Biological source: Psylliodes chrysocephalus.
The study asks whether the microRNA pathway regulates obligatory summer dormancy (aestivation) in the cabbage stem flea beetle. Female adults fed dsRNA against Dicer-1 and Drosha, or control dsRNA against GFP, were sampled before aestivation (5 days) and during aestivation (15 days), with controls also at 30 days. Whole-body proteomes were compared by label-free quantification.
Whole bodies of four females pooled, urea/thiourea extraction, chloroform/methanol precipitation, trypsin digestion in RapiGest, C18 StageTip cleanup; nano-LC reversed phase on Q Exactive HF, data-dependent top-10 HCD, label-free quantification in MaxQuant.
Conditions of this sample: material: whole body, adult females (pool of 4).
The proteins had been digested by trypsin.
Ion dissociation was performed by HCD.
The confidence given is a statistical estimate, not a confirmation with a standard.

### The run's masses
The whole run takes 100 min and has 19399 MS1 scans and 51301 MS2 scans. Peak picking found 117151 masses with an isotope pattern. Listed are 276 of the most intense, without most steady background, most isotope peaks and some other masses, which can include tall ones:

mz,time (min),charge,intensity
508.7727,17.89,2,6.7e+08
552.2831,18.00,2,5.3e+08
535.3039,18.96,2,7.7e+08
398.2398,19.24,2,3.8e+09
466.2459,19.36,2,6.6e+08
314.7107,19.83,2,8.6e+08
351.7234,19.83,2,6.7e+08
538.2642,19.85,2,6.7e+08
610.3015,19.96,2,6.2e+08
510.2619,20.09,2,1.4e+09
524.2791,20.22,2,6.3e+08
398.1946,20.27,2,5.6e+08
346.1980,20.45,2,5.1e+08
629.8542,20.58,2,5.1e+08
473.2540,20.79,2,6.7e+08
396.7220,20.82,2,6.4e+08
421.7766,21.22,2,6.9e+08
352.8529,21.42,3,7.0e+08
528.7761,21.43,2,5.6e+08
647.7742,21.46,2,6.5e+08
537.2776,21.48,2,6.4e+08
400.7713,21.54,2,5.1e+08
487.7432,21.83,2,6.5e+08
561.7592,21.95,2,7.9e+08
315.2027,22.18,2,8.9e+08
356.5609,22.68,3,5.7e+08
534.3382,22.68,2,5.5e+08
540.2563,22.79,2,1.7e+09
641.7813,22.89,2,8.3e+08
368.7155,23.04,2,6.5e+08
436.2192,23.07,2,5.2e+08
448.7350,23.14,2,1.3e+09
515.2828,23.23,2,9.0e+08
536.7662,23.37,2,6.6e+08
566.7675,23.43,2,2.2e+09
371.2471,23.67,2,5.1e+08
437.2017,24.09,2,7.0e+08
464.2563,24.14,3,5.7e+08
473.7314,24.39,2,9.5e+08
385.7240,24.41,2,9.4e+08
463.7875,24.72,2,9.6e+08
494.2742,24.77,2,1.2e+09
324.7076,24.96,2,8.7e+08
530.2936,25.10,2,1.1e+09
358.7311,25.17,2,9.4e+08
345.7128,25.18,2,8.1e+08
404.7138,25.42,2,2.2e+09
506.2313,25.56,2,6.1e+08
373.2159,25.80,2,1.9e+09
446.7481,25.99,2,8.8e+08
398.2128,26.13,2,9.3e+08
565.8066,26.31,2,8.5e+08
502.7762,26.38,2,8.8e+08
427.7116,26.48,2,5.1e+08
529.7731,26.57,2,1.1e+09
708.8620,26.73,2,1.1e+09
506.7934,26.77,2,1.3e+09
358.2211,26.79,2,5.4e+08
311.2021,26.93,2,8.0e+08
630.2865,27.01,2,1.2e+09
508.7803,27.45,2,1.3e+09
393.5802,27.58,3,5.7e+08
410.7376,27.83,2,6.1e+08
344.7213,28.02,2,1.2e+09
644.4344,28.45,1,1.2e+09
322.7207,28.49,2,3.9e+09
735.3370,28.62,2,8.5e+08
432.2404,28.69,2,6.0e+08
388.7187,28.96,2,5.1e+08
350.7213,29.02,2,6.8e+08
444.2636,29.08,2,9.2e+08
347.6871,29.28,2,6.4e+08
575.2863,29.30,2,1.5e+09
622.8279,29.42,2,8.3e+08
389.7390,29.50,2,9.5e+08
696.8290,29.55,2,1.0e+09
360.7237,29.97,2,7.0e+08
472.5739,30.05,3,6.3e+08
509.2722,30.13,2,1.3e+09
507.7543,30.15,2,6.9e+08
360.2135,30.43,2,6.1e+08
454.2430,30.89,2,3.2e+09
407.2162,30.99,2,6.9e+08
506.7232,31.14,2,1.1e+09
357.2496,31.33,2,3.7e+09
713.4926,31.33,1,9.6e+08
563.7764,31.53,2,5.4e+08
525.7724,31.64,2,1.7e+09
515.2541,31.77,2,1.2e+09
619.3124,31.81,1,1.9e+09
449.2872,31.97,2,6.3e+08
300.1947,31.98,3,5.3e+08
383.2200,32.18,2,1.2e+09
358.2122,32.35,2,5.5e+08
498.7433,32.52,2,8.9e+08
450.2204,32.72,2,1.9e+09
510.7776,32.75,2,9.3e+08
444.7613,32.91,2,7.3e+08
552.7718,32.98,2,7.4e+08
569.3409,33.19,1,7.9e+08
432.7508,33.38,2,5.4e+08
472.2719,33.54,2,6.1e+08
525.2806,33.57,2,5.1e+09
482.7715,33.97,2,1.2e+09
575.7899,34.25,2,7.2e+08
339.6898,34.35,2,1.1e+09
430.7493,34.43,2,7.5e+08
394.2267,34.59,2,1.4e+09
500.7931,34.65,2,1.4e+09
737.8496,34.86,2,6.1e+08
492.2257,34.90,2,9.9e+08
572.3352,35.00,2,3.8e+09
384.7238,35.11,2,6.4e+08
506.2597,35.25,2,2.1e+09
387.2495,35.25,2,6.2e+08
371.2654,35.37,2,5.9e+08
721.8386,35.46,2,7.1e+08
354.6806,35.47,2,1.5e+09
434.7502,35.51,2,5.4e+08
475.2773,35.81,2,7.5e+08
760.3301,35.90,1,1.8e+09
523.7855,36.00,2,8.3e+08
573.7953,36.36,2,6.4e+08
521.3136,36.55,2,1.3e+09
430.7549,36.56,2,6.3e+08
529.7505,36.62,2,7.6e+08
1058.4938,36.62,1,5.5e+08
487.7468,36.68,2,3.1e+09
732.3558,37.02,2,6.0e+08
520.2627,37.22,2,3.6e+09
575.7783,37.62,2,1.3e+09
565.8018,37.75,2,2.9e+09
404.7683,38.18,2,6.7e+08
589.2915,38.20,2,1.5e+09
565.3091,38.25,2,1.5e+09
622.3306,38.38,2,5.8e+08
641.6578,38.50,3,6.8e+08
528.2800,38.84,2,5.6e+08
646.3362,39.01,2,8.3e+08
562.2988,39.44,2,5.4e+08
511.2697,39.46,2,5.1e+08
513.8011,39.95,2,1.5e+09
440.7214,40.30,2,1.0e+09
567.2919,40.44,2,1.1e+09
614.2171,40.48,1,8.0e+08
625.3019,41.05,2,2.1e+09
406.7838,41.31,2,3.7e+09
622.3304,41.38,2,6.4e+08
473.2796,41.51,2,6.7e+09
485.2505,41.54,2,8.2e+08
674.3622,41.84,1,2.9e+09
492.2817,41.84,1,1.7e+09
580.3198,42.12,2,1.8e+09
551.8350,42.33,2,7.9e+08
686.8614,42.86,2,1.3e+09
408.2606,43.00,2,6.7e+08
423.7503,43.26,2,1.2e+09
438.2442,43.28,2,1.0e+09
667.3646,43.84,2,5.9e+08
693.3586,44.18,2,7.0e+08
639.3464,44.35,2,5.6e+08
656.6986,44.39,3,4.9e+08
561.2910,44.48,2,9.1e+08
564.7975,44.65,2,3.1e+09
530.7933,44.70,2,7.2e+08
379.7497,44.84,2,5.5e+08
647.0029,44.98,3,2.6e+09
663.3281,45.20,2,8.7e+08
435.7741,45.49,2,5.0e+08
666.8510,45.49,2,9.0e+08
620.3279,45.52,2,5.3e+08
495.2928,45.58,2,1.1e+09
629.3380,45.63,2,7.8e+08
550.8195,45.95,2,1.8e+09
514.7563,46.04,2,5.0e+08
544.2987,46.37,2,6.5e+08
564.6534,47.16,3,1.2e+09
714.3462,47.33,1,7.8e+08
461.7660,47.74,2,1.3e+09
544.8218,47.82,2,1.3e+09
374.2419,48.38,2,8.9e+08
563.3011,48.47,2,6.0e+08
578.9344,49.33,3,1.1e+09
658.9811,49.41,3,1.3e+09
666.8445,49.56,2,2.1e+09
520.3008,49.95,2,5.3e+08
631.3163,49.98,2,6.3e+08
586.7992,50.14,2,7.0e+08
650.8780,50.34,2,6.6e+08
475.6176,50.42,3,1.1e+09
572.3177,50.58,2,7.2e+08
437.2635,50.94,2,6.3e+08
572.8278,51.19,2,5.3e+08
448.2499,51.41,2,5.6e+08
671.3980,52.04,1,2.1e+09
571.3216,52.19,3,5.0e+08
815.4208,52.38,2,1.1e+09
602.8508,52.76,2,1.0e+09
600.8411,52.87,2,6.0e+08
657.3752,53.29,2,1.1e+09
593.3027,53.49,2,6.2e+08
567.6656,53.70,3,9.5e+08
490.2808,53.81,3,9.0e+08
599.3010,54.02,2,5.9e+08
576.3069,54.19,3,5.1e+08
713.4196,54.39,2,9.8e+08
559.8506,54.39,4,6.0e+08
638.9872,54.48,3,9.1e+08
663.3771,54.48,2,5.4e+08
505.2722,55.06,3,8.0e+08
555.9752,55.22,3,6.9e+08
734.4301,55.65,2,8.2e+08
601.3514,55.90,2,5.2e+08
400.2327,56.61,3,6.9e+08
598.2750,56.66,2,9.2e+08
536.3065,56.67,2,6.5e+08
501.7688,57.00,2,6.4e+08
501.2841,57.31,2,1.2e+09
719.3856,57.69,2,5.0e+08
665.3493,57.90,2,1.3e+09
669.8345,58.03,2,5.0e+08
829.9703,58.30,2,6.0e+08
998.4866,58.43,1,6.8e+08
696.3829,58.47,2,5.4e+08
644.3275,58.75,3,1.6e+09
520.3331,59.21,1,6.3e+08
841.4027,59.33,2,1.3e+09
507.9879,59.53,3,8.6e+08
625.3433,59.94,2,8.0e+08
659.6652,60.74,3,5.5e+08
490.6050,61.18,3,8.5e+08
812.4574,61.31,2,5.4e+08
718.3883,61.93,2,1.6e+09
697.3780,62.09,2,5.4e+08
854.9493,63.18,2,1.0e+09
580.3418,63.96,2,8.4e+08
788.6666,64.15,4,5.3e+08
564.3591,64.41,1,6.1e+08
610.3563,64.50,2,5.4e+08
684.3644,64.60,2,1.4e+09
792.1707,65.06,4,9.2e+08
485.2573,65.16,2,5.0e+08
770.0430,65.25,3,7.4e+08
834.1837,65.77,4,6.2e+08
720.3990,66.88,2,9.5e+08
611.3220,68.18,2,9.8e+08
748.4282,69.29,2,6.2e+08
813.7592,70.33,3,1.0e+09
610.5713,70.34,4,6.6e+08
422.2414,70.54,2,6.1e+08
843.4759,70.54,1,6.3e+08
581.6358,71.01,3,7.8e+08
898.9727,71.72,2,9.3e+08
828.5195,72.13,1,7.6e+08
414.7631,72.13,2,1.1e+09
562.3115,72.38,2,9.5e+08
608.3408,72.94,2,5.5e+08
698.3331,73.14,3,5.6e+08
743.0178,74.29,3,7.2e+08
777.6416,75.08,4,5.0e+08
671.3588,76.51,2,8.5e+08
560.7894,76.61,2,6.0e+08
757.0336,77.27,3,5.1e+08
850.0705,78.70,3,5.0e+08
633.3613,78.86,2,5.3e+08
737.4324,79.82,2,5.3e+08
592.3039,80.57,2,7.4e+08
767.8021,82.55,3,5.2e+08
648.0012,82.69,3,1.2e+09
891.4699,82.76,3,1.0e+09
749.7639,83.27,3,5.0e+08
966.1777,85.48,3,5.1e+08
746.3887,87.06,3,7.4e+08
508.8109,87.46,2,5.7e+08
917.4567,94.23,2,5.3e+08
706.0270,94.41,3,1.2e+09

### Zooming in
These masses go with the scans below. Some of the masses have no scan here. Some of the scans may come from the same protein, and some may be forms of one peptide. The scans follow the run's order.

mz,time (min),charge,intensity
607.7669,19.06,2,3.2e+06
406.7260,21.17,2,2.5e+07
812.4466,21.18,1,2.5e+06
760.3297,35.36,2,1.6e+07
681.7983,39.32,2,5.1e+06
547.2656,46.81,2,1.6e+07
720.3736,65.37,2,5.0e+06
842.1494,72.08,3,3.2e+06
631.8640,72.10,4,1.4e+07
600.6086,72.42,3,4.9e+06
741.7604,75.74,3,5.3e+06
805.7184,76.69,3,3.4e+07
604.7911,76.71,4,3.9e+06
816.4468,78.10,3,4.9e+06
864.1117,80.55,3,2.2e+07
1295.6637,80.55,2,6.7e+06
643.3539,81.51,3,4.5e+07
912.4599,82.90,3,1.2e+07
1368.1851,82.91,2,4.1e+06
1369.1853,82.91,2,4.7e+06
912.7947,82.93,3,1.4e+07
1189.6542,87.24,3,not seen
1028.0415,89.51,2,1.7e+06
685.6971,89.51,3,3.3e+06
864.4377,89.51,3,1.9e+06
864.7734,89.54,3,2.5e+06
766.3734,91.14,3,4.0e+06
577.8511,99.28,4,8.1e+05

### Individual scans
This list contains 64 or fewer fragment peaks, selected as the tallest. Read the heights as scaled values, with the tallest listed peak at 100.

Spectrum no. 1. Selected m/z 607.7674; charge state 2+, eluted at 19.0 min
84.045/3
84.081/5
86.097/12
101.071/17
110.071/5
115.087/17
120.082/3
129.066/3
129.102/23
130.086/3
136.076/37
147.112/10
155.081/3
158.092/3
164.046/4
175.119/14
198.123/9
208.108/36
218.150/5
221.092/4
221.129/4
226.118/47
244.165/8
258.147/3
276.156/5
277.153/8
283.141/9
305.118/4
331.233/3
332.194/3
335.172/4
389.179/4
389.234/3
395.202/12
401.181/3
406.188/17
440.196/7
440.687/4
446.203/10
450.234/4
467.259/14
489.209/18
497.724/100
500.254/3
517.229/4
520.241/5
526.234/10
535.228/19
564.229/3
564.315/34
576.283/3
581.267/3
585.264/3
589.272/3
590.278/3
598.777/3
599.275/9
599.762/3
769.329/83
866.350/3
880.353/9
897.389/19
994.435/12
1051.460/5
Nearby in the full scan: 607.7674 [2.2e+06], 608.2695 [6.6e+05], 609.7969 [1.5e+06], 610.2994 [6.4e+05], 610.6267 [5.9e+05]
Shortlist:
- YGPQYAEAC[Carbamidomethyl]R - firm
Protein: IST1 homolog (PSYICH_LOCUS7386, A0A9P0GAC5)
Fragment annotation: 175.119 y1, 406.188 y3, 535.228 y4, 769.329 y6, 897.389 y7, 994.435 y8, 497.724 y8²⁺, 1051.460 y9, 526.234 y9²⁺, 221.092 b2, 446.203 b4, 158.092 y1-NH3, 880.353 y7-NH3, 440.196 y7-H2O²⁺, 440.687 y7-NH3²⁺, 489.209 y8-NH3²⁺, 155.081 internal-GP, 198.123 internal-PQ-CO, 226.118 internal-PQ, 283.141 internal-GPQ, 389.179 internal-PQY, 84.045 imm(E-H2O), 101.071 imm(Q), 136.076 imm(Y)

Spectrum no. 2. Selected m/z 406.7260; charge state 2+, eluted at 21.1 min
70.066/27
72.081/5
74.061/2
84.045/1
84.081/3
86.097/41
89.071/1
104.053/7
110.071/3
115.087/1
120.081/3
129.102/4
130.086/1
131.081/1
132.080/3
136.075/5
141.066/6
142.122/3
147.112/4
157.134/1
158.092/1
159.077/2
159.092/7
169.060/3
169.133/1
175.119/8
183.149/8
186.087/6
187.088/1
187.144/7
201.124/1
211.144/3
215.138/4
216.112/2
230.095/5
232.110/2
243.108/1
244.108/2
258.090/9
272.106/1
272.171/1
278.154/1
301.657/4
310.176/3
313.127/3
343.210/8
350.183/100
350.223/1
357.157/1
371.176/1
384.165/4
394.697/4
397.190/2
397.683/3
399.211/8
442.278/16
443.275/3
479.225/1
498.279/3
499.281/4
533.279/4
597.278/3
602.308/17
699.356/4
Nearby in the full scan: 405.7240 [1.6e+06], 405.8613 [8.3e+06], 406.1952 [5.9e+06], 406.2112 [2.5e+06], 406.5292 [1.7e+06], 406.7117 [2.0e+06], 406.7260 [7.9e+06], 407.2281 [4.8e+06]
Shortlist:
- LPC[Carbamidomethyl]VAPR - firm
Protein: Uncharacterized protein (PSYICH_LOCUS14967, A0A9P0D756)
Fragment annotation: 175.119 y1, 272.171 y2, 343.210 y3, 442.278 y4, 602.308 y5, 301.657 y5²⁺, 699.356 y6, 350.183 y6²⁺, 211.144 b2, 371.176 b3, 158.092 y1-NH3, 183.149 a2, 230.095 internal-PC[Carbamidomethyl]-CO, 258.090 internal-PC[Carbamidomethyl], 357.157 internal-PC[Carbamidomethyl]V, 70.066 imm(P), 72.081 imm(V), 86.097 imm(L/I)

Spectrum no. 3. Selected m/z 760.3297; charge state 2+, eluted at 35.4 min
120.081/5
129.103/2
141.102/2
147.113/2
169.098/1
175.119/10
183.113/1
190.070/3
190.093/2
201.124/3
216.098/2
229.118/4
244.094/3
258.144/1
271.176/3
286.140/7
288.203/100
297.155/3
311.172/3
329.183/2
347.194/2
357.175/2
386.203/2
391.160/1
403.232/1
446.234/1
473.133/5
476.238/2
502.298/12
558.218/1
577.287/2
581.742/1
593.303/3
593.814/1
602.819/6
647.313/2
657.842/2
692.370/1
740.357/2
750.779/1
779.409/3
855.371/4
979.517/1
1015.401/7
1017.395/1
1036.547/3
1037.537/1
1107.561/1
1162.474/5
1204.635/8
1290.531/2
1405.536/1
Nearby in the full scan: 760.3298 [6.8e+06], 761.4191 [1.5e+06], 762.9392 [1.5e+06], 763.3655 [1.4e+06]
Shortlist:
- LDGAFC[Carbamidomethyl]DYTEAEK at M+1 - firm
Protein: Nucleoside phosphorylase domain-containing protein (PSYICH_LOCUS11801, A0A9P0D0Z7)
Fragment annotation: 147.113 y1, 347.194 y3, 476.238 y4, 577.287 y5, 740.357 y6, 855.371 y7, 1015.401 y8, 1162.474 y9, 581.742 y9²⁺, 1290.531 y11, 1405.536 y12, 229.118 b2, 286.140 b3, 357.175 b4, 129.103 y1-H2O, 329.183 y3-H2O, 201.124 a2, 258.144 a3, 244.094 internal-DGA, 391.160 internal-DGAF, 120.081 imm(F)

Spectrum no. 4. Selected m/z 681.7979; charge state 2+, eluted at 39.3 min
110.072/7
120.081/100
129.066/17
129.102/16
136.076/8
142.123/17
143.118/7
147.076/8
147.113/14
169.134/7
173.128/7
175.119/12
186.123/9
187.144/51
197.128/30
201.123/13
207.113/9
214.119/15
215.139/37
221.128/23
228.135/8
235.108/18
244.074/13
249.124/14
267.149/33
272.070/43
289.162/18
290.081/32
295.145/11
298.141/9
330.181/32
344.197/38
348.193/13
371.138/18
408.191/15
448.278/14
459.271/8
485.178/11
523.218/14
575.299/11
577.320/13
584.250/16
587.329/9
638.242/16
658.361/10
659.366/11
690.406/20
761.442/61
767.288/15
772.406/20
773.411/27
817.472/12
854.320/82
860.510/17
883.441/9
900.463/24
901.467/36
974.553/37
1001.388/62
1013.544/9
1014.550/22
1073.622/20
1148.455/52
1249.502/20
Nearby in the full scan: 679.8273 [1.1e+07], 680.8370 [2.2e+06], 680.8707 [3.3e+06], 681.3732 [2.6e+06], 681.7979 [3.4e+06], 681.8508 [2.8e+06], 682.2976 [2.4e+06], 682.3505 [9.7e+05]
Shortlist:
- ITFFSEDDC[Carbamidomethyl]TK - firm
Protein: BPTI/Kunitz inhibitor domain-containing protein (PSYICH_LOCUS5686, A0A9P0GCV4)
Fragment annotation: 147.113 y1, 408.191 y3, 523.218 y4, 638.242 y5, 767.288 y6, 854.320 y7, 1001.388 y8, 1148.455 y9, 1249.502 y10, 215.139 b2, 129.102 y1-H2O, 197.128 b2-H2O, 344.197 b3-H2O, 187.144 a2, 120.081 imm(F)

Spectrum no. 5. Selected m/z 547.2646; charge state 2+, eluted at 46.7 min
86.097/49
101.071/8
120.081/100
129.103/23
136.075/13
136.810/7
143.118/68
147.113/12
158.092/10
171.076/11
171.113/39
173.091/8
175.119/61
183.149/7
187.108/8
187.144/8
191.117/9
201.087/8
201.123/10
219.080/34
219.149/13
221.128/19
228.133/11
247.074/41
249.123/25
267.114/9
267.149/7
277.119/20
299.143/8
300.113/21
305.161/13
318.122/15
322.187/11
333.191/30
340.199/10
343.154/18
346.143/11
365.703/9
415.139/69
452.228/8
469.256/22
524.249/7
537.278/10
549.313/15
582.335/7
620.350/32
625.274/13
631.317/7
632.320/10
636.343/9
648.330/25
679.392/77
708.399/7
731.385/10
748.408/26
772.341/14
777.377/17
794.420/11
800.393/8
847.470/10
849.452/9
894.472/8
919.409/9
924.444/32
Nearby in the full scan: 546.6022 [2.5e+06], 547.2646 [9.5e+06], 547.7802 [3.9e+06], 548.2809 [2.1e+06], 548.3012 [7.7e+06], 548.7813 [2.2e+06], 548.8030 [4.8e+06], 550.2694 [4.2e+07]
Shortlist:
- C[Pyro-carbamidomethyl]RDPIFFR - fair
Protein: Nucleoside phosphorylase domain-containing protein (PSYICH_LOCUS11801, A0A9P0D0Z7), if the peptide is right
Fragment annotation: 175.119 y1, 322.187 y2, 469.256 y3, 582.335 y4, 679.392 y5, 340.199 y5²⁺, 794.420 y6, 300.113 b2, 415.139 b3, 625.274 b5, 772.341 b6, 919.409 b7, 158.092 y1-NH3, 305.161 y2-NH3, 452.228 y3-NH3, 86.097 imm(L/I), 120.081 imm(F)

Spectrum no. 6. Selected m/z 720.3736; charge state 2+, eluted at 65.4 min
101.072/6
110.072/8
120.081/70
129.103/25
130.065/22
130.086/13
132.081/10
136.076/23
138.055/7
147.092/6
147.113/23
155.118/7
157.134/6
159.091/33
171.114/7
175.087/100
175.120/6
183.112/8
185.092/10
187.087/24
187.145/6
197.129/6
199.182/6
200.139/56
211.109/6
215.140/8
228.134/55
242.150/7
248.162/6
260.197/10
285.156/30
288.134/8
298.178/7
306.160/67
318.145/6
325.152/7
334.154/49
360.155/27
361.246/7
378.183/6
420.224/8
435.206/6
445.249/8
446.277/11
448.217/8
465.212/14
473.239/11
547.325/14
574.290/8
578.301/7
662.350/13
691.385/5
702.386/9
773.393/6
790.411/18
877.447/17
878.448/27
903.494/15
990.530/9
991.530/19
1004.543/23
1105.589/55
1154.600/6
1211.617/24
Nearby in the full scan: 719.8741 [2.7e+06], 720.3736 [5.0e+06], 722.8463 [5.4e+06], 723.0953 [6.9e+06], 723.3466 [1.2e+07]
Shortlist:
- FWTTLQDTWIK at M+1 - firm
Protein: Enoyl-CoA delta isomerase 1, mitochondrial (PSYICH_LOCUS3937, A0A9P0CJ71)
Fragment annotation: 147.113 y1, 260.197 y2, 446.277 y3, 547.325 y4, 662.350 y5, 790.411 y6, 903.494 y7, 1004.543 y8, 1105.589 y9, 334.154 b2, 435.206 b3, 129.103 y1-H2O, 130.086 y1-NH3, 306.160 a2, 101.072 imm(Q), 120.081 imm(F), 159.091 imm(W)

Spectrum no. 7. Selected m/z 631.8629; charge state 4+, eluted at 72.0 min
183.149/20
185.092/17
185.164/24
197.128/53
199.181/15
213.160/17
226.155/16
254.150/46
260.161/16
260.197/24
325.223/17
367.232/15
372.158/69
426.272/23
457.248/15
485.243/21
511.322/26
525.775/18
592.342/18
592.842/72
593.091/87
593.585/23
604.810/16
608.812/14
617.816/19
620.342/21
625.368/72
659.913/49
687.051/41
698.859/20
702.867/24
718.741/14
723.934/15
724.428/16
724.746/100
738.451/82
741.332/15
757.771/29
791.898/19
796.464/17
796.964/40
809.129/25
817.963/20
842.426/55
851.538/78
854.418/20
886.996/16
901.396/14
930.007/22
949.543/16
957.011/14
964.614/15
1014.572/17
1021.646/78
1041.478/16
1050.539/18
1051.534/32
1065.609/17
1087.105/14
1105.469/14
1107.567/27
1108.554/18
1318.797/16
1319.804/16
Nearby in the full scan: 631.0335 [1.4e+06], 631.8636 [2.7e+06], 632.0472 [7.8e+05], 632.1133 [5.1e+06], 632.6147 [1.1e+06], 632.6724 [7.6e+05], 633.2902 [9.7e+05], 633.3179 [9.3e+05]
Shortlist:
- VGPVLSISHGMGAPSIGILLHEVIK - firm
Protein: Nucleoside phosphorylase domain-containing protein (PSYICH_LOCUS11801, A0A9P0D0Z7)
Fragment annotation: 260.197 y2, 625.368 y5, 738.451 y6, 851.538 y7, 426.272 y7²⁺, 964.614 y8, 1021.646 y9, 511.322 y9²⁺, 1318.797 y12, 659.913 y12²⁺, 723.934 y14²⁺, 817.963 y16²⁺, 930.007 y18²⁺, 620.342 y18³⁺, 687.051 y20³⁺, 724.746 y21³⁺, 757.771 y22³⁺, 592.842 y23⁴⁺, 809.129 y24³⁺, 254.150 b3, 226.155 a3, 185.092 internal-PS, 185.164 internal-VL-CO, 197.128 internal-PV, 213.160 internal-VL, 367.232 internal-GPVL, 593.091 y23⁴⁺ 13C, 1319.804 y12 13C

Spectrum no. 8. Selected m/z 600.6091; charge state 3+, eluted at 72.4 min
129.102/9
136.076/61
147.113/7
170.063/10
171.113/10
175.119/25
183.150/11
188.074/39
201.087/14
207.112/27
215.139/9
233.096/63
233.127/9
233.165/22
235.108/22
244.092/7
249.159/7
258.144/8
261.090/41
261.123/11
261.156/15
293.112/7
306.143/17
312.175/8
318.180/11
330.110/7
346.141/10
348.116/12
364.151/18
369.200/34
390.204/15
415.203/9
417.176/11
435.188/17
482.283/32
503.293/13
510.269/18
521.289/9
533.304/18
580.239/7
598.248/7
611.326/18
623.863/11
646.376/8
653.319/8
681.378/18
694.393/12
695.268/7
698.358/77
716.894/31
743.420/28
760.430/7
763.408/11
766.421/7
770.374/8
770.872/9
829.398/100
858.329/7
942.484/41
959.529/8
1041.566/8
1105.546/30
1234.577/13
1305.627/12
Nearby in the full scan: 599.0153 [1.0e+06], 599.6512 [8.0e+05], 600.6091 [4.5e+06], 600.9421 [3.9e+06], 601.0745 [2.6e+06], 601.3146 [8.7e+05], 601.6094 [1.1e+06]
Shortlist:
- MESFAEYIMSEIGHR - firm
Protein: Nucleoside phosphorylase domain-containing protein (PSYICH_LOCUS11801, A0A9P0D0Z7)
Fragment annotation: 175.119 y1, 312.175 y2, 369.200 y3, 482.283 y4, 611.326 y5, 698.358 y6, 829.398 y7, 415.203 y7²⁺, 942.484 y8, 1105.546 y9, 1234.577 y10, 1305.627 y11, 653.319 y11²⁺, 770.374 y13²⁺, 261.090 b2, 695.268 b6, 858.329 b7, 330.110 b3-H2O, 233.096 a2, 171.113 internal-IG, 201.087 internal-AE, 207.112 internal-SF-CO, 235.108 internal-SF, 293.112 internal-EY, 306.143 internal-SFA, 346.141 internal-ESF-H2O, 364.151 internal-ESF, 435.188 internal-ESFA, 136.076 imm(Y), 770.872 y13²⁺ 13C

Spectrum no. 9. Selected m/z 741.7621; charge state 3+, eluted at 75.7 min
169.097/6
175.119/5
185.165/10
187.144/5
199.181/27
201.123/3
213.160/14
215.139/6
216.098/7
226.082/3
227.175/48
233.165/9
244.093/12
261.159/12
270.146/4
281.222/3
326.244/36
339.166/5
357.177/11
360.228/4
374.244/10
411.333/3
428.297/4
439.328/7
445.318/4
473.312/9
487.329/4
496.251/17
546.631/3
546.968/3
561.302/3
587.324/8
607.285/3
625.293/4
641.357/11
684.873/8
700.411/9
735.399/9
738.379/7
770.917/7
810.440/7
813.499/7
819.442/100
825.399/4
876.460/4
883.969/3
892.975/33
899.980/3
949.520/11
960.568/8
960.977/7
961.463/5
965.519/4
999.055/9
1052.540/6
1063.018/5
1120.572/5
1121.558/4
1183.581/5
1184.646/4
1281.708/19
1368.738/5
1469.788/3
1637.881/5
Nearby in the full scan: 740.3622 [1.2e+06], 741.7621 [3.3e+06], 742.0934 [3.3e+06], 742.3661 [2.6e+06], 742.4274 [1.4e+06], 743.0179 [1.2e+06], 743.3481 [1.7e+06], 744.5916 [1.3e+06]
Shortlist:
- ILVLFPATSPSHFILGNALGR - firm
Protein: UDP-glucuronosyltransferase (PSYICH_LOCUS3475, A0A9P0G4U0)
Fragment annotation: 175.119 y1, 587.324 y6, 700.411 y7, 813.499 y8, 960.568 y9, 1184.646 y11, 1281.708 y12, 641.357 y12²⁺, 1368.738 y13, 684.873 y13²⁺, 1469.788 y14, 735.399 y14²⁺, 770.917 y15²⁺, 1637.881 y16, 819.442 y16²⁺, 892.975 y17²⁺, 949.520 y18²⁺, 999.055 y19²⁺, 227.175 b2, 326.244 b3, 439.328 b4, 810.440 y16-H2O²⁺, 883.969 y17-H2O²⁺, 199.181 a2, 411.333 a4, 169.097 internal-PA, 185.165 internal-LV-CO, 213.160 internal-LV, 233.165 internal-LF-CO, 261.159 internal-LF, 270.146 internal-PAT, 357.177 internal-PATS, 360.228 internal-VLF, 374.244 internal-FIL, 473.312 internal-LVLF

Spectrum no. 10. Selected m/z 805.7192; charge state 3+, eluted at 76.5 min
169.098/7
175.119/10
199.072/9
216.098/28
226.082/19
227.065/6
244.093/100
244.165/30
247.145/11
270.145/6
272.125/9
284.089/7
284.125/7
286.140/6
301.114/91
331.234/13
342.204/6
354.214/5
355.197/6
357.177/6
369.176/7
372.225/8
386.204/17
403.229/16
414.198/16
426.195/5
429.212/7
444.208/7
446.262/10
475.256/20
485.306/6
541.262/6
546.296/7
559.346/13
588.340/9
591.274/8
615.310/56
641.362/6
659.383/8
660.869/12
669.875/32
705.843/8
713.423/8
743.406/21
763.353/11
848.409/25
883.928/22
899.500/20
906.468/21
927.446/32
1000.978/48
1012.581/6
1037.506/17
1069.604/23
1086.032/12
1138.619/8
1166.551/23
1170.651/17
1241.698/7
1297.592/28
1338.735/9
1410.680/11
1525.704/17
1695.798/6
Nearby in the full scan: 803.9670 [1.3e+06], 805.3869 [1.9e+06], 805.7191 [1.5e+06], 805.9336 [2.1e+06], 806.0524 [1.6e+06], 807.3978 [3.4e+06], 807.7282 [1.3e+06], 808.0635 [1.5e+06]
Shortlist:
- NEGIFSAGLDIMEMYKPDVER at M+1 - firm
Protein: Enoyl-CoA delta isomerase 1, mitochondrial (PSYICH_LOCUS3937, A0A9P0CJ71)
Fragment annotation: 175.119 y1, 403.229 y3, 615.310 y5, 743.406 y6, 906.468 y7, 1037.506 y8, 1166.551 y9, 1297.592 y10, 1410.680 y11, 705.843 y11²⁺, 1525.704 y12, 763.353 y12²⁺, 1695.798 y14, 848.409 y14²⁺, 883.928 y15²⁺, 927.446 y16²⁺, 1000.978 y17²⁺, 1086.032 y19²⁺, 244.093 b2, 301.114 b3, 414.198 b4, 386.204 y3-NH3, 226.082 b2-H2O, 227.065 b2-NH3, 284.089 b3-NH3, 216.098 a2, 286.140 internal-GLD, 342.204 internal-LDI, 357.177 internal-AGLD

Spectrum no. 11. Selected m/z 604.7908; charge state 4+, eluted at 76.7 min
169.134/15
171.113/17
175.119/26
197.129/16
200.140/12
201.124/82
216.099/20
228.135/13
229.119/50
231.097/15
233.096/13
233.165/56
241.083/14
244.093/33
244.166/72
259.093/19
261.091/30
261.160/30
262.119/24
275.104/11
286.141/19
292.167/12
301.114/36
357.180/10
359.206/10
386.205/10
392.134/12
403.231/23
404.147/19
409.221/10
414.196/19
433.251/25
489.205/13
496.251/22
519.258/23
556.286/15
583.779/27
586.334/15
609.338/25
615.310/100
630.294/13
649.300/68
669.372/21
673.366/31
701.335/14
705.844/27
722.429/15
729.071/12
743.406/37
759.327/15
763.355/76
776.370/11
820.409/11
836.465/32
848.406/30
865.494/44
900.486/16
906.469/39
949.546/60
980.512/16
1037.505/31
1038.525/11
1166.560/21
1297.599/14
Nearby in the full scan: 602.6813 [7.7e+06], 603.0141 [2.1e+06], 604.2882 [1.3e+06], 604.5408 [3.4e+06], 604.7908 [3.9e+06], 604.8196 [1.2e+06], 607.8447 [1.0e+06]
Shortlist:
- NEGIFSAGLDIMEMYKPDVER at M+2 - firm
Protein: Enoyl-CoA delta isomerase 1, mitochondrial (PSYICH_LOCUS3937, A0A9P0CJ71)
Fragment annotation: 175.119 y1, 403.231 y3, 615.310 y5, 743.406 y6, 906.469 y7, 1037.505 y8, 519.258 y8²⁺, 1166.560 y9, 583.779 y9²⁺, 1297.599 y10, 649.300 y10²⁺, 705.844 y11²⁺, 763.355 y12²⁺, 848.406 y14²⁺, 244.093 b2, 301.114 b3, 414.196 b4, 386.205 y3-NH3, 630.294 b6-H2O, 759.327 b8-NH3, 216.099 a2, 171.113 internal-GI, 201.124 internal-LD-CO, 229.119 internal-LD, 233.096 internal-ME-CO, 233.165 internal-IF-CO, 261.091 internal-ME, 261.160 internal-IF, 286.141 internal-GLD, 292.167 internal-YK, 357.180 internal-AGLD, 392.134 internal-MEM, 489.205 internal-DIME

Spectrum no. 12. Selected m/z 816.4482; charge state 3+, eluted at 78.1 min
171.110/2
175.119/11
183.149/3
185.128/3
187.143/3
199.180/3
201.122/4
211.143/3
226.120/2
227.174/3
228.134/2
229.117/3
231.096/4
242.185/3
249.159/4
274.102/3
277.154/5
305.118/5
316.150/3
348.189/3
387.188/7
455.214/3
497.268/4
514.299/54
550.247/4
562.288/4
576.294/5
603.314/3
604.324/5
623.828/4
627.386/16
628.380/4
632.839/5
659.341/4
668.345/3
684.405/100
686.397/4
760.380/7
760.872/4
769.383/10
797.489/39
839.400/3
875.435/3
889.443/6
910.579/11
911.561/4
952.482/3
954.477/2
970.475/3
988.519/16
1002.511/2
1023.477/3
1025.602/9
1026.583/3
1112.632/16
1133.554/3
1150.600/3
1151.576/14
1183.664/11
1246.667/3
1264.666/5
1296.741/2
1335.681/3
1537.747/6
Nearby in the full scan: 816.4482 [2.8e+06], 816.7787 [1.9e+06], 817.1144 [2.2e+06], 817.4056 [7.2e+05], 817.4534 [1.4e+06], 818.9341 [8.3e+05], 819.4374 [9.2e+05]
Shortlist:
- LKTEMGTGAVYLASDLLGLPLER - firm
Protein: N-acetyl-D-glucosamine kinase (PSYICH_LOCUS15009, A0A9P0D5T0)
Fragment annotation: 175.119 y1, 514.299 y4, 627.386 y5, 684.405 y6, 797.489 y7, 910.579 y8, 1025.602 y9, 1112.632 y10, 1183.664 y11, 1296.741 y12, 242.185 b2, 603.314 b5, 889.443 b9, 988.519 b10, 1151.576 b11, 576.294 b11²⁺, 1264.666 b12, 632.839 b12²⁺, 1335.681 b13, 668.345 b13²⁺, 1537.747 b15, 769.383 b15²⁺, 497.268 y4-NH3, 1133.554 b11-H2O, 1246.667 b12-H2O, 623.828 b12-H2O²⁺, 659.341 b13-H2O²⁺, 760.380 b15-H2O²⁺, 760.872 b15-NH3²⁺, 183.149 internal-LP-CO, 185.128 internal-LA, 199.180 internal-LL-CO, 201.122 internal-DL-CO, 211.143 internal-LP, 227.174 internal-LL, 228.134 internal-GAV, 229.117 internal-DL, 231.096 internal-TE, 249.159 internal-YL-CO, 274.102 internal-ASD, 277.154 internal-YL, 316.150 internal-SDL, 348.189 internal-YLA, 387.188 internal-LASD

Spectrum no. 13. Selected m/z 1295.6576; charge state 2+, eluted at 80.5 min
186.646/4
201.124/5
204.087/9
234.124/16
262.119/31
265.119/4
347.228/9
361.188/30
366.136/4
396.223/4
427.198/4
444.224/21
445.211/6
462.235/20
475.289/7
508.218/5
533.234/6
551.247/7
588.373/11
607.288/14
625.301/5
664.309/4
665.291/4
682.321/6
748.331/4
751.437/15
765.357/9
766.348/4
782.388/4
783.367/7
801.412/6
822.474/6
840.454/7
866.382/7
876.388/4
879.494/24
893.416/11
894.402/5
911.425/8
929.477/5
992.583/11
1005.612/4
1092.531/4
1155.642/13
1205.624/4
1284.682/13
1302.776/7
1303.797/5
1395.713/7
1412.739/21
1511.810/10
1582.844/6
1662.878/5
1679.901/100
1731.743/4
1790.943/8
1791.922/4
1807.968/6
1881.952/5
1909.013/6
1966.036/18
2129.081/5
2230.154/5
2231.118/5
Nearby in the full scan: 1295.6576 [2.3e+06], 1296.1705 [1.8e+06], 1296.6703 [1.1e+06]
Shortlist:
- NFVTYGTQPAVQEYLGAYLQSLK - firm
Protein: Enoyl-CoA delta isomerase 1, mitochondrial (PSYICH_LOCUS3937, A0A9P0CJ71)
Fragment annotation: 347.228 y3, 475.289 y4, 588.373 y5, 751.437 y6, 822.474 y7, 879.494 y8, 992.583 y9, 1155.642 y10, 1284.682 y11, 1412.739 y12, 1511.810 y13, 1582.844 y14, 1679.901 y15, 840.454 y15²⁺, 1807.968 y16, 1909.013 y17, 1966.036 y18, 2129.081 y19, 2230.154 y20, 262.119 b2, 361.188 b3, 462.235 b4, 625.301 b5, 682.321 b6, 783.367 b7, 911.425 b8, 1395.713 y12-NH3, 1662.878 y15-NH3, 1790.943 y16-NH3, 444.224 b4-H2O, 445.211 b4-NH3, 607.288 b5-H2O, 664.309 b6-H2O, 665.291 b6-NH3, 765.357 b7-H2O, 766.348 b7-NH3, 893.416 b8-H2O, 894.402 b8-NH3, 234.124 a2, 201.124 internal-VT, 265.119 internal-TY, 396.223 internal-QPAV

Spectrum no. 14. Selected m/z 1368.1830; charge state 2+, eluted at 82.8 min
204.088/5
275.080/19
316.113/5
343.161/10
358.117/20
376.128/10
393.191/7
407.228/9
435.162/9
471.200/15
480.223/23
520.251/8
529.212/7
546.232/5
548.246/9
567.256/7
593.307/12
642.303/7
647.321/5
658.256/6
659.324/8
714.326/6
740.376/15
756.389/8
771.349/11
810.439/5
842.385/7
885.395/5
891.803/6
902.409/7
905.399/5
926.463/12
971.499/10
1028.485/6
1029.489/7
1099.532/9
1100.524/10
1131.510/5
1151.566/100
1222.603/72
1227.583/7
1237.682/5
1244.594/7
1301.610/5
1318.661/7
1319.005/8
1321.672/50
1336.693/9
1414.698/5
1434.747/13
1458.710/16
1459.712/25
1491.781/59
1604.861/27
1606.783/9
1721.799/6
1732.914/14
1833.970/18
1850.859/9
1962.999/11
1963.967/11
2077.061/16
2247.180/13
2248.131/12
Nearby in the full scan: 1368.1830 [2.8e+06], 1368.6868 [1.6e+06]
Shortlist:
- NC[Carbamidomethyl]TIGLNETQLGIVAPQWFISSMR - firm
Protein: Enoyl-CoA delta isomerase 1, mitochondrial (PSYICH_LOCUS3937, A0A9P0CJ71)
Fragment annotation: 393.191 y3, 480.223 y4, 593.307 y5, 740.376 y6, 926.463 y7, 1151.566 y9, 1222.603 y10, 1321.672 y11, 1434.747 y12, 1491.781 y13, 1604.861 y14, 1732.914 y15, 1833.970 y16, 1962.999 y17, 2077.061 y18, 275.080 b2, 376.128 b3, 546.232 b5, 659.324 b6, 902.409 b8, 1131.510 b10, 1244.594 b11, 1301.610 b12, 1414.698 b13, 358.117 b3-H2O, 471.200 b4-H2O, 529.212 b5-NH3

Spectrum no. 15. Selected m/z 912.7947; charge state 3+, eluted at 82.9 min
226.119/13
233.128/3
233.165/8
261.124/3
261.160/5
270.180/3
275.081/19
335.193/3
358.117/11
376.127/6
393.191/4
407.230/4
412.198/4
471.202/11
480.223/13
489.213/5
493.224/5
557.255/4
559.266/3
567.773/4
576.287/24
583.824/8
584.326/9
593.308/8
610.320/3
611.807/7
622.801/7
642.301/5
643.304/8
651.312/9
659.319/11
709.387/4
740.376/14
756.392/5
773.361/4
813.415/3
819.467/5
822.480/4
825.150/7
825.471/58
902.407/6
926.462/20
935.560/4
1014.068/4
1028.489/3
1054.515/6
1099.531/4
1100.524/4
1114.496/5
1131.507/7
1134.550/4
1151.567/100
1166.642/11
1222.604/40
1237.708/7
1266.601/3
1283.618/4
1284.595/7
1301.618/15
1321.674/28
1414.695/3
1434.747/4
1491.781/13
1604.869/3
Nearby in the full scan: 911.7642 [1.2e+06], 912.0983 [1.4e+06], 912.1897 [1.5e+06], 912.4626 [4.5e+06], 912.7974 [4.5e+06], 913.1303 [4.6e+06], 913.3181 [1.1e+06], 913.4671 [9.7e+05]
Shortlist:
- NC[Carbamidomethyl]TIGLNETQLGIVAPQWFISSMR at M+1 - firm
Protein: Enoyl-CoA delta isomerase 1, mitochondrial (PSYICH_LOCUS3937, A0A9P0CJ71)
Fragment annotation: 393.191 y3, 480.223 y4, 593.308 y5, 740.376 y6, 926.462 y7, 1054.515 y8, 1151.567 y9, 576.287 y9²⁺, 1222.604 y10, 611.807 y10²⁺, 1321.674 y11, 1434.747 y12, 1491.781 y13, 1604.869 y14, 275.081 b2, 376.127 b3, 489.213 b4, 659.319 b6, 773.361 b7, 902.407 b8, 1131.507 b10, 1301.618 b12, 1414.695 b13, 1134.550 y9-NH3, 567.773 y9-NH3²⁺, 358.117 b3-H2O, 471.202 b4-H2O, 1284.595 b12-NH3, 226.119 internal-PQ, 233.165 internal-FI-CO, 261.160 internal-FI, 270.180 internal-GIV, 412.198 internal-PQW, 559.266 internal-PQWF

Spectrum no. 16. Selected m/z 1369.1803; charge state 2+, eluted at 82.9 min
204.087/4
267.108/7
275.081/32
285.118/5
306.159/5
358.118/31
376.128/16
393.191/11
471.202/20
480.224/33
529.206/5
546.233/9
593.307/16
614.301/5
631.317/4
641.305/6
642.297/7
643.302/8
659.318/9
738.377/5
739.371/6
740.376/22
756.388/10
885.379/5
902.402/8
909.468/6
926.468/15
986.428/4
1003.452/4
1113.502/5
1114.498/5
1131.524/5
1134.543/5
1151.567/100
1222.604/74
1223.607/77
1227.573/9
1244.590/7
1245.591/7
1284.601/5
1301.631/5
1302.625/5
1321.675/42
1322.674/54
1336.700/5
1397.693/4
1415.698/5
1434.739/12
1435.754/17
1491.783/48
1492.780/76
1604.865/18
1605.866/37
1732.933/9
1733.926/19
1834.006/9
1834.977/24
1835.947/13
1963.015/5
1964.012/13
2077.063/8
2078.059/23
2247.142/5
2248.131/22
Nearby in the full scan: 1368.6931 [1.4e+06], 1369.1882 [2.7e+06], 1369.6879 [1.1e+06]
Shortlist:
- NC[Carbamidomethyl]TIGLNETQ[Deamidated]LGIVAPQWFISSMR at M+1 - tentative
- NC[Carbamidomethyl]TIGLNETQLGIVAPQWFISSMR at M+2 - speculative
Protein: Enoyl-CoA delta isomerase 1, mitochondrial (PSYICH_LOCUS3937, A0A9P0CJ71)
Fragment annotation (best match): 306.159 y2, 393.191 y3, 480.224 y4, 593.307 y5, 740.376 y6, 926.468 y7, 1151.567 y9, 1222.604 y10, 1321.675 y11, 1434.739 y12, 1491.783 y13, 1604.865 y14, 1733.926 y15, 1834.977 y16, 1964.012 y17, 2078.059 y18, 2248.131 y20, 275.081 b2, 376.128 b3, 546.233 b5, 659.318 b6, 902.402 b8, 1003.452 b9, 1245.591 b11, 1415.698 b13, 1134.543 y9-NH3, 909.468 y16-NH3²⁺, 358.118 b3-H2O, 471.202 b4-H2O, 529.206 b5-NH3, 641.305 b6-H2O, 642.297 b6-NH3, 885.379 b8-NH3, 986.428 b9-NH3, 1114.498 b10-H2O, 1227.573 b11-H2O, 1284.601 b12-H2O, 1397.693 b13-H2O, 643.302 b6-NH3 13C, 1223.607 y10 13C, 1322.674 y11 13C, 1435.754 y12 13C, 1492.780 y13 13C, 1605.866 y14 13C

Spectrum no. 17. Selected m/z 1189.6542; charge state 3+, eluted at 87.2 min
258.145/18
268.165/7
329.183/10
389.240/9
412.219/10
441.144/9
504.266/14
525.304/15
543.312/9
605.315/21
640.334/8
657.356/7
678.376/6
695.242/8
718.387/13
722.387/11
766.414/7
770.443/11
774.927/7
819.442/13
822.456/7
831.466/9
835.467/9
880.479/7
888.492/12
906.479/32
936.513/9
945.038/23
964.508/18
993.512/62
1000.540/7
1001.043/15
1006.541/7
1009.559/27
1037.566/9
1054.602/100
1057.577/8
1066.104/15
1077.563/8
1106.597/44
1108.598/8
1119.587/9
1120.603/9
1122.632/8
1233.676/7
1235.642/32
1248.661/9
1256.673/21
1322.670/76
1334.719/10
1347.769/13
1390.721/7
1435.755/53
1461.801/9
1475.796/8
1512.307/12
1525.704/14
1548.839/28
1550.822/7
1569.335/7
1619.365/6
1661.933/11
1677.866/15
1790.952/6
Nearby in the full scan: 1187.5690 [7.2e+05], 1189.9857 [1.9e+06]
Shortlist:
- TGVATLNLQRPPVNSLNLEILSEISSTLTDLEK at M+1 - firm
Protein: Enoyl-CoA delta isomerase 1, mitochondrial (PSYICH_LOCUS3937, A0A9P0CJ71)
Fragment annotation: 389.240 y3, 504.266 y4, 605.315 y5, 718.387 y6, 819.442 y7, 906.479 y8, 993.512 y9, 1106.597 y10, 1235.642 y11, 1322.670 y12, 1435.755 y13, 1677.866 y15, 1790.952 y16, 1256.673 y23²⁺, 1334.719 y24²⁺, 1512.307 y27²⁺, 1619.365 y29²⁺, 258.145 b3, 329.183 b4, 543.312 b6, 657.356 b7, 770.443 b8, 1054.602 b10, 1347.769 b13, 1461.801 b14, 1548.839 b15, 774.927 b15²⁺, 1661.933 b16, 831.466 b16²⁺, 888.492 b17²⁺, 945.038 b18²⁺, 1009.559 b19²⁺, 1066.104 b20²⁺, 1122.632 b21²⁺, 412.219 b5-H2O, 525.304 b6-H2O, 640.334 b7-NH3, 880.479 b9-H2O, 1037.566 b10-NH3, 766.414 b15-NH3²⁺, 822.456 b16-H2O²⁺, 936.513 b18-NH3²⁺, 1000.540 b19-H2O²⁺, 1001.043 b19-NH3²⁺, 1057.577 b20-NH3²⁺

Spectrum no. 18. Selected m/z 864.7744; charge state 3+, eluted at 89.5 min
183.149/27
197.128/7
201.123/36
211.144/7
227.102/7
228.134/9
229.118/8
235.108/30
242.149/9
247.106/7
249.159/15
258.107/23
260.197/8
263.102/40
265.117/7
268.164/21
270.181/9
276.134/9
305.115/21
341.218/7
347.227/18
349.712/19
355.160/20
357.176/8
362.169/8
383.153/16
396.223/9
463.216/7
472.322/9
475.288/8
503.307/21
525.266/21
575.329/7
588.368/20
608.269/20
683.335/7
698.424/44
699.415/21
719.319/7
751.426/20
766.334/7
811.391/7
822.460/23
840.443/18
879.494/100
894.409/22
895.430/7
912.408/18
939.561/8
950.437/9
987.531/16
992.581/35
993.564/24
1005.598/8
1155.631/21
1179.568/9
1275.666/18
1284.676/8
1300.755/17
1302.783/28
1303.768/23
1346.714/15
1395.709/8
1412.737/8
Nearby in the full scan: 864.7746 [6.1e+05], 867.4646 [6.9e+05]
Shortlist:
- N[Deamidated]FVTYGTQPAVQEYLGAYLQSLK at M+1 - good
Protein: Enoyl-CoA delta isomerase 1, mitochondrial (PSYICH_LOCUS3937, A0A9P0CJ71)
Fragment annotation: 260.197 y2, 347.227 y3, 475.288 y4, 588.368 y5, 751.426 y6, 822.460 y7, 879.494 y8, 992.581 y9, 1155.631 y10, 1284.676 y11, 1412.737 y12, 840.443 y15²⁺, 263.102 b2, 362.169 b3, 463.216 b4, 912.408 b8, 1179.568 b11, 1395.709 y12-NH3, 608.269 b5-H2O, 766.334 b7-H2O, 894.409 b8-H2O, 235.108 a2, 201.123 internal-VT, 228.134 internal-VQ, 242.149 internal-LQ, 247.106 internal-TY-H2O, 258.107 internal-QE, 265.117 internal-TY, 268.164 internal-PAV, 357.176 internal-VQE, 396.223 internal-QPAV, 525.266 internal-PAVQE

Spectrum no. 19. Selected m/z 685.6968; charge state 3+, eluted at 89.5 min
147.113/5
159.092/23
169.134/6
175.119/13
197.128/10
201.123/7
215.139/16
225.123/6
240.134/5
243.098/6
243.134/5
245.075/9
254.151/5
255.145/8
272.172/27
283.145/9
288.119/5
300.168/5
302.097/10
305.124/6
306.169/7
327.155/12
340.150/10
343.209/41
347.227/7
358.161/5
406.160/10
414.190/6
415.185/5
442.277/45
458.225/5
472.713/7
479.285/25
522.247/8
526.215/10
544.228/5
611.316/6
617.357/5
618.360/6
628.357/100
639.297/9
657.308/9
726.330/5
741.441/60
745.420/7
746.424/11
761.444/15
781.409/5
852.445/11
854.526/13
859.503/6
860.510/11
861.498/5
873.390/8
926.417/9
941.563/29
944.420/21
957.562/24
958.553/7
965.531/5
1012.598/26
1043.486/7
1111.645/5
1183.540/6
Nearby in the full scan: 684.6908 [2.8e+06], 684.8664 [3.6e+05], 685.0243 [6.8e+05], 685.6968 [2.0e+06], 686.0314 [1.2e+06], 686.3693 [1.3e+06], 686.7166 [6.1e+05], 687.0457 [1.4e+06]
Shortlist:
- ELDEGISEAVASLIWVAPR - firm
Protein: IST1 homolog (PSYICH_LOCUS7386, A0A9P0GAC5)
Fragment annotation: 175.119 y1, 272.172 y2, 343.209 y3, 442.277 y4, 628.357 y5, 741.441 y6, 854.526 y7, 941.563 y8, 1012.598 y9, 243.134 b2, 358.161 b3, 544.228 b5, 657.308 b6, 873.390 b8, 944.420 b9, 1043.486 b10, 255.145 y2-NH3, 306.169 y5-NH3²⁺, 225.123 b2-H2O, 340.150 b3-H2O, 526.215 b5-H2O, 639.297 b6-H2O, 726.330 b7-H2O, 926.417 b9-H2O, 1183.540 b12-H2O, 215.139 a2, 201.123 internal-IS, 245.075 internal-DE, 288.119 internal-SEA, 300.168 internal-IW, 302.097 internal-DEG, 415.185 internal-LDEG, 159.092 imm(W)

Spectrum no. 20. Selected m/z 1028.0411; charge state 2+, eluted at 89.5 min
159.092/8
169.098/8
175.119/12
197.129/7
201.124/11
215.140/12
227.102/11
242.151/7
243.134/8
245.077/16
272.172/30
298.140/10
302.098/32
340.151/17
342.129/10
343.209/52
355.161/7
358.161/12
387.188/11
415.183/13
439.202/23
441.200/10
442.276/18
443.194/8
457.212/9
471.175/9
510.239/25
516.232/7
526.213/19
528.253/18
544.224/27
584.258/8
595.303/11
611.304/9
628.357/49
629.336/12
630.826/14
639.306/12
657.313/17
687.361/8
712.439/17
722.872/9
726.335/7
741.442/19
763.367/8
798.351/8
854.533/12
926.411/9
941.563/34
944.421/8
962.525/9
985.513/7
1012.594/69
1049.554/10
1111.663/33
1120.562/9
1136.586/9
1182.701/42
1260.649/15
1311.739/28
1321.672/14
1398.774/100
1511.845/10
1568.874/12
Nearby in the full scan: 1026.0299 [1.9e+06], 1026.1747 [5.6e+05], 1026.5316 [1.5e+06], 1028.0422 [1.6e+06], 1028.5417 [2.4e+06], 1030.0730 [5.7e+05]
The same neutral mass as scan 19, in a different charge state and at about the same time. The peaks in common include that scan's y2, y3, y4, y5, y6, y7, y8 and y9.
Shortlist:
- ELDEGISEAVASLIWVAPR - firm
Protein: IST1 homolog (PSYICH_LOCUS7386, A0A9P0GAC5)
Fragment annotation: 175.119 y1, 272.172 y2, 343.209 y3, 442.276 y4, 628.357 y5, 741.442 y6, 854.533 y7, 941.563 y8, 1012.594 y9, 1111.663 y10, 1182.701 y11, 1311.739 y12, 1398.774 y13, 1511.845 y14, 1568.874 y15, 243.134 b2, 358.161 b3, 544.224 b5, 657.313 b6, 944.421 b9, 340.151 b3-H2O, 526.213 b5-H2O, 639.306 b6-H2O, 726.335 b7-H2O, 926.411 b9-H2O, 215.140 a2, 516.232 a5, 169.098 internal-AP, 201.124 internal-IS, 242.151 internal-AVA, 245.077 internal-DE, 302.098 internal-DEG, 387.188 internal-EGIS, 415.183 internal-LDEG, 159.092 imm(W)

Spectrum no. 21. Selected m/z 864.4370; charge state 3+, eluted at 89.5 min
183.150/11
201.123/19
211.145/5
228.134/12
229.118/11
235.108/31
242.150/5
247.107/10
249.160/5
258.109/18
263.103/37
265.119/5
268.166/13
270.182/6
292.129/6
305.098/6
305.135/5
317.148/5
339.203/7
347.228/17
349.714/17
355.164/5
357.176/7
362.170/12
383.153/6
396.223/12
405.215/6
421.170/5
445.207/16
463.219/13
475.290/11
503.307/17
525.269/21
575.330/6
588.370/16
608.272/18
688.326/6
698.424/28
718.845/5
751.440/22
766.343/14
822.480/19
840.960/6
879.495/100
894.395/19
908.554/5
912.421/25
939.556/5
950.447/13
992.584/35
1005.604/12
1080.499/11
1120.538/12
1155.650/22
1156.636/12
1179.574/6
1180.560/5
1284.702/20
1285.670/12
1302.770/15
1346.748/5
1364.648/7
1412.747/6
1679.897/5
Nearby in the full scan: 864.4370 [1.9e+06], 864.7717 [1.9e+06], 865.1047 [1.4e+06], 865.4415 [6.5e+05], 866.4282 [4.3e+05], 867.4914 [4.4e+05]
Against scan 13, the neutral mass is about 0.99 Da heavier. Recurring here: that scan's y6, y7, y8, y9, y10, y11, y12 and y15. Moved by the same mass: scan 13's b2 to 263.103, b3 to 362.170, b4 to 463.219, b8 to 912.421.
Shortlist:
- N[Deamidated]FVTYGTQPAVQEYLGAYLQSLK - firm
Protein: Enoyl-CoA delta isomerase 1, mitochondrial (PSYICH_LOCUS3937, A0A9P0CJ71)
Fragment annotation: 347.228 y3, 475.290 y4, 588.370 y5, 751.440 y6, 822.480 y7, 879.495 y8, 992.584 y9, 1155.650 y10, 1284.702 y11, 1412.747 y12, 1679.897 y15, 263.103 b2, 362.170 b3, 463.219 b4, 912.421 b8, 1080.499 b10, 1179.574 b11, 445.207 b4-H2O, 608.272 b5-H2O, 766.343 b7-H2O, 894.395 b8-H2O, 235.108 a2, 201.123 internal-VT, 228.134 internal-VQ, 242.150 internal-LQ, 247.107 internal-TY-H2O, 258.109 internal-QE, 265.119 internal-TY, 268.166 internal-PAV, 292.129 internal-GAY, 357.176 internal-VQE, 396.223 internal-QPAV, 405.215 internal-YLQ, 525.269 internal-PAVQE

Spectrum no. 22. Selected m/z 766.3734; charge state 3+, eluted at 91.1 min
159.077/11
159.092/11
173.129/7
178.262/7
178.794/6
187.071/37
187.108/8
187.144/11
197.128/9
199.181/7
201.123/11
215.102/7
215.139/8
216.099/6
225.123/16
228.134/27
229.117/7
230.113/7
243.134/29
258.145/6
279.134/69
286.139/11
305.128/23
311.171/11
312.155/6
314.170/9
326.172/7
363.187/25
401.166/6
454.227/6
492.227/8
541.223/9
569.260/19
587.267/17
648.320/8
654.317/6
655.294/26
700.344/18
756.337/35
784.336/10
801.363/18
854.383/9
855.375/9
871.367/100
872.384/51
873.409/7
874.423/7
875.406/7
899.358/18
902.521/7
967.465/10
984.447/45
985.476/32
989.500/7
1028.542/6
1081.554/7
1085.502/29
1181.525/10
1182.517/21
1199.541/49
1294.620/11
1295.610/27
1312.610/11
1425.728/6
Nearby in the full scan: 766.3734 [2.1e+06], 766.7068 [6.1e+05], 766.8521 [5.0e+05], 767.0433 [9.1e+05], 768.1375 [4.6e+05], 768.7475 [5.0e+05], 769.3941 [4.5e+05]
Shortlist:
- ADVDGTLEAILNTLDTYESEK - firm
Protein: Tr-type G domain-containing protein (PSYICH_LOCUS3598, A0A9P0CN06)
Fragment annotation: 363.187 y3, 492.227 y4, 655.294 y5, 756.337 y6, 871.367 y7, 984.447 y8, 1085.502 y9, 1199.541 y10, 1312.610 y11, 1425.728 y12, 187.071 b2, 286.139 b3, 401.166 b4, 801.363 b8, 872.384 b9, 985.476 b10, 1181.525 y10-H2O, 1182.517 y10-NH3, 1294.620 y11-H2O, 1295.610 y11-NH3, 541.223 b6-H2O, 654.317 b7-H2O, 854.383 b9-H2O, 967.465 b10-H2O, 159.077 a2, 258.145 a3, 187.108 internal-DV-CO, 187.144 internal-TL-CO, 197.128 internal-TL-H2O, 201.123 internal-LD-CO, 215.102 internal-DV, 215.139 internal-TL, 216.099 internal-NT, 225.123 internal-LE-H2O, 228.134 internal-LN, 229.117 internal-LD, 243.134 internal-LE, 314.170 internal-LEA

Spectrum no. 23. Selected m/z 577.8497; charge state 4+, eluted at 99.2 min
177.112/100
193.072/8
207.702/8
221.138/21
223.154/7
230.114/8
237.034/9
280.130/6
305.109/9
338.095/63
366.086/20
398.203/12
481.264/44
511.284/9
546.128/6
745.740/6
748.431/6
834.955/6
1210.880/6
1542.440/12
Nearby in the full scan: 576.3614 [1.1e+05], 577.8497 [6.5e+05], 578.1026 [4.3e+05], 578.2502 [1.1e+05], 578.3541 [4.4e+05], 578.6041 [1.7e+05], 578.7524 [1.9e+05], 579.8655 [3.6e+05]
Shortlist: no confident match

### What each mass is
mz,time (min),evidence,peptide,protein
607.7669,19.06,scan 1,YGPQYAEAC[Carbamidomethyl]R,IST1 homolog (A0A9P0GAC5)
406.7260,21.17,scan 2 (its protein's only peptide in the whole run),LPC[Carbamidomethyl]VAPR,Uncharacterized protein (A0A9P0D756) (rests on one peptide)
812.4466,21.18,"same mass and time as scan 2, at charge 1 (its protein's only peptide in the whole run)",LPC[Carbamidomethyl]VAPR,Uncharacterized protein (A0A9P0D756) (rests on one peptide)
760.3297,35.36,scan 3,LDGAFC[Carbamidomethyl]DYTEAEK at M+1,Nucleoside phosphorylase domain-containing protein (A0A9P0D0Z7)
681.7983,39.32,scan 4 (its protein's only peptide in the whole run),ITFFSEDDC[Carbamidomethyl]TK,BPTI/Kunitz inhibitor domain-containing protein (A0A9P0GCV4) (rests on one peptide)
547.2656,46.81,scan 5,C[Pyro-carbamidomethyl]RDPIFFR (uncertain),"Nucleoside phosphorylase domain-containing protein (A0A9P0D0Z7), if the peptide is right"
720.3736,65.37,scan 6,FWTTLQDTWIK at M+1,"Enoyl-CoA delta isomerase 1, mitochondrial (A0A9P0CJ71)"
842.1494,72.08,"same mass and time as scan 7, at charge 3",VGPVLSISHGMGAPSIGILLHEVIK,Nucleoside phosphorylase domain-containing protein (A0A9P0D0Z7)
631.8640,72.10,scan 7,VGPVLSISHGMGAPSIGILLHEVIK,Nucleoside phosphorylase domain-containing protein (A0A9P0D0Z7)
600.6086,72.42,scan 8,MESFAEYIMSEIGHR,Nucleoside phosphorylase domain-containing protein (A0A9P0D0Z7)
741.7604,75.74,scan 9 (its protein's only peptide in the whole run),ILVLFPATSPSHFILGNALGR,UDP-glucuronosyltransferase (A0A9P0G4U0) (rests on one peptide)
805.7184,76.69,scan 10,NEGIFSAGLDIMEMYKPDVER at M+1,"Enoyl-CoA delta isomerase 1, mitochondrial (A0A9P0CJ71)"
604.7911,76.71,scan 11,NEGIFSAGLDIMEMYKPDVER at M+2,"Enoyl-CoA delta isomerase 1, mitochondrial (A0A9P0CJ71)"
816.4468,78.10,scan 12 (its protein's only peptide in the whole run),LKTEMGTGAVYLASDLLGLPLER,N-acetyl-D-glucosamine kinase (A0A9P0D5T0) (rests on one peptide)
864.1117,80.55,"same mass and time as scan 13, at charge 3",NFVTYGTQPAVQEYLGAYLQSLK,"Enoyl-CoA delta isomerase 1, mitochondrial (A0A9P0CJ71)"
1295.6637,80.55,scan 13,NFVTYGTQPAVQEYLGAYLQSLK,"Enoyl-CoA delta isomerase 1, mitochondrial (A0A9P0CJ71)"
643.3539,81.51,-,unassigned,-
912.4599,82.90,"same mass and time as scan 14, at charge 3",NC[Carbamidomethyl]TIGLNETQLGIVAPQWFISSMR,"Enoyl-CoA delta isomerase 1, mitochondrial (A0A9P0CJ71)"
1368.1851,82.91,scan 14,NC[Carbamidomethyl]TIGLNETQLGIVAPQWFISSMR,"Enoyl-CoA delta isomerase 1, mitochondrial (A0A9P0CJ71)"
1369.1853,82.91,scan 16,NC[Carbamidomethyl]TIGLNETQ[Deamidated]LGIVAPQWFISSMR at M+1 (uncertain),"Enoyl-CoA delta isomerase 1, mitochondrial (A0A9P0CJ71)"
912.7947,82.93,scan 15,NC[Carbamidomethyl]TIGLNETQLGIVAPQWFISSMR at M+1,"Enoyl-CoA delta isomerase 1, mitochondrial (A0A9P0CJ71)"
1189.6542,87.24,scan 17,TGVATLNLQRPPVNSLNLEILSEISSTLTDLEK at M+1,"Enoyl-CoA delta isomerase 1, mitochondrial (A0A9P0CJ71)"
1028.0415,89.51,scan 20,ELDEGISEAVASLIWVAPR,IST1 homolog (A0A9P0GAC5)
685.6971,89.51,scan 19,ELDEGISEAVASLIWVAPR,IST1 homolog (A0A9P0GAC5)
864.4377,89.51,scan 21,N[Deamidated]FVTYGTQPAVQEYLGAYLQSLK,"Enoyl-CoA delta isomerase 1, mitochondrial (A0A9P0CJ71)"
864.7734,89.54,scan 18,N[Deamidated]FVTYGTQPAVQEYLGAYLQSLK at M+1,"Enoyl-CoA delta isomerase 1, mitochondrial (A0A9P0CJ71)"
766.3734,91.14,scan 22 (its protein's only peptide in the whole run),ADVDGTLEAILNTLDTYESEK,Tr-type G domain-containing protein (A0A9P0CN06) (rests on one peptide)
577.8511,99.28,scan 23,unassigned,-

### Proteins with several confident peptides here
- Scans 1, 19 and 20: 2 peptides of IST1 homolog (PSYICH_LOCUS7386, A0A9P0GAC5). These scans cover residues 91-109 and 128-137 of its 380 residues.
- Scans 3, 7 and 8: 3 peptides of Nucleoside phosphorylase domain-containing protein (PSYICH_LOCUS11801, A0A9P0D0Z7). These scans cover residues 86-100, 122-146 and 242-254 of its 362 residues. Scan 5 may belong here too.
- Scans 6, 10, 11, 13, 14, 15, 16, 17, 18 and 21: 5 peptides of Enoyl-CoA delta isomerase 1, mitochondrial (PSYICH_LOCUS3937, A0A9P0CJ71). These scans cover residues 34-66, 78-98, 102-112, 147-170 and 253-275 of its 280 residues.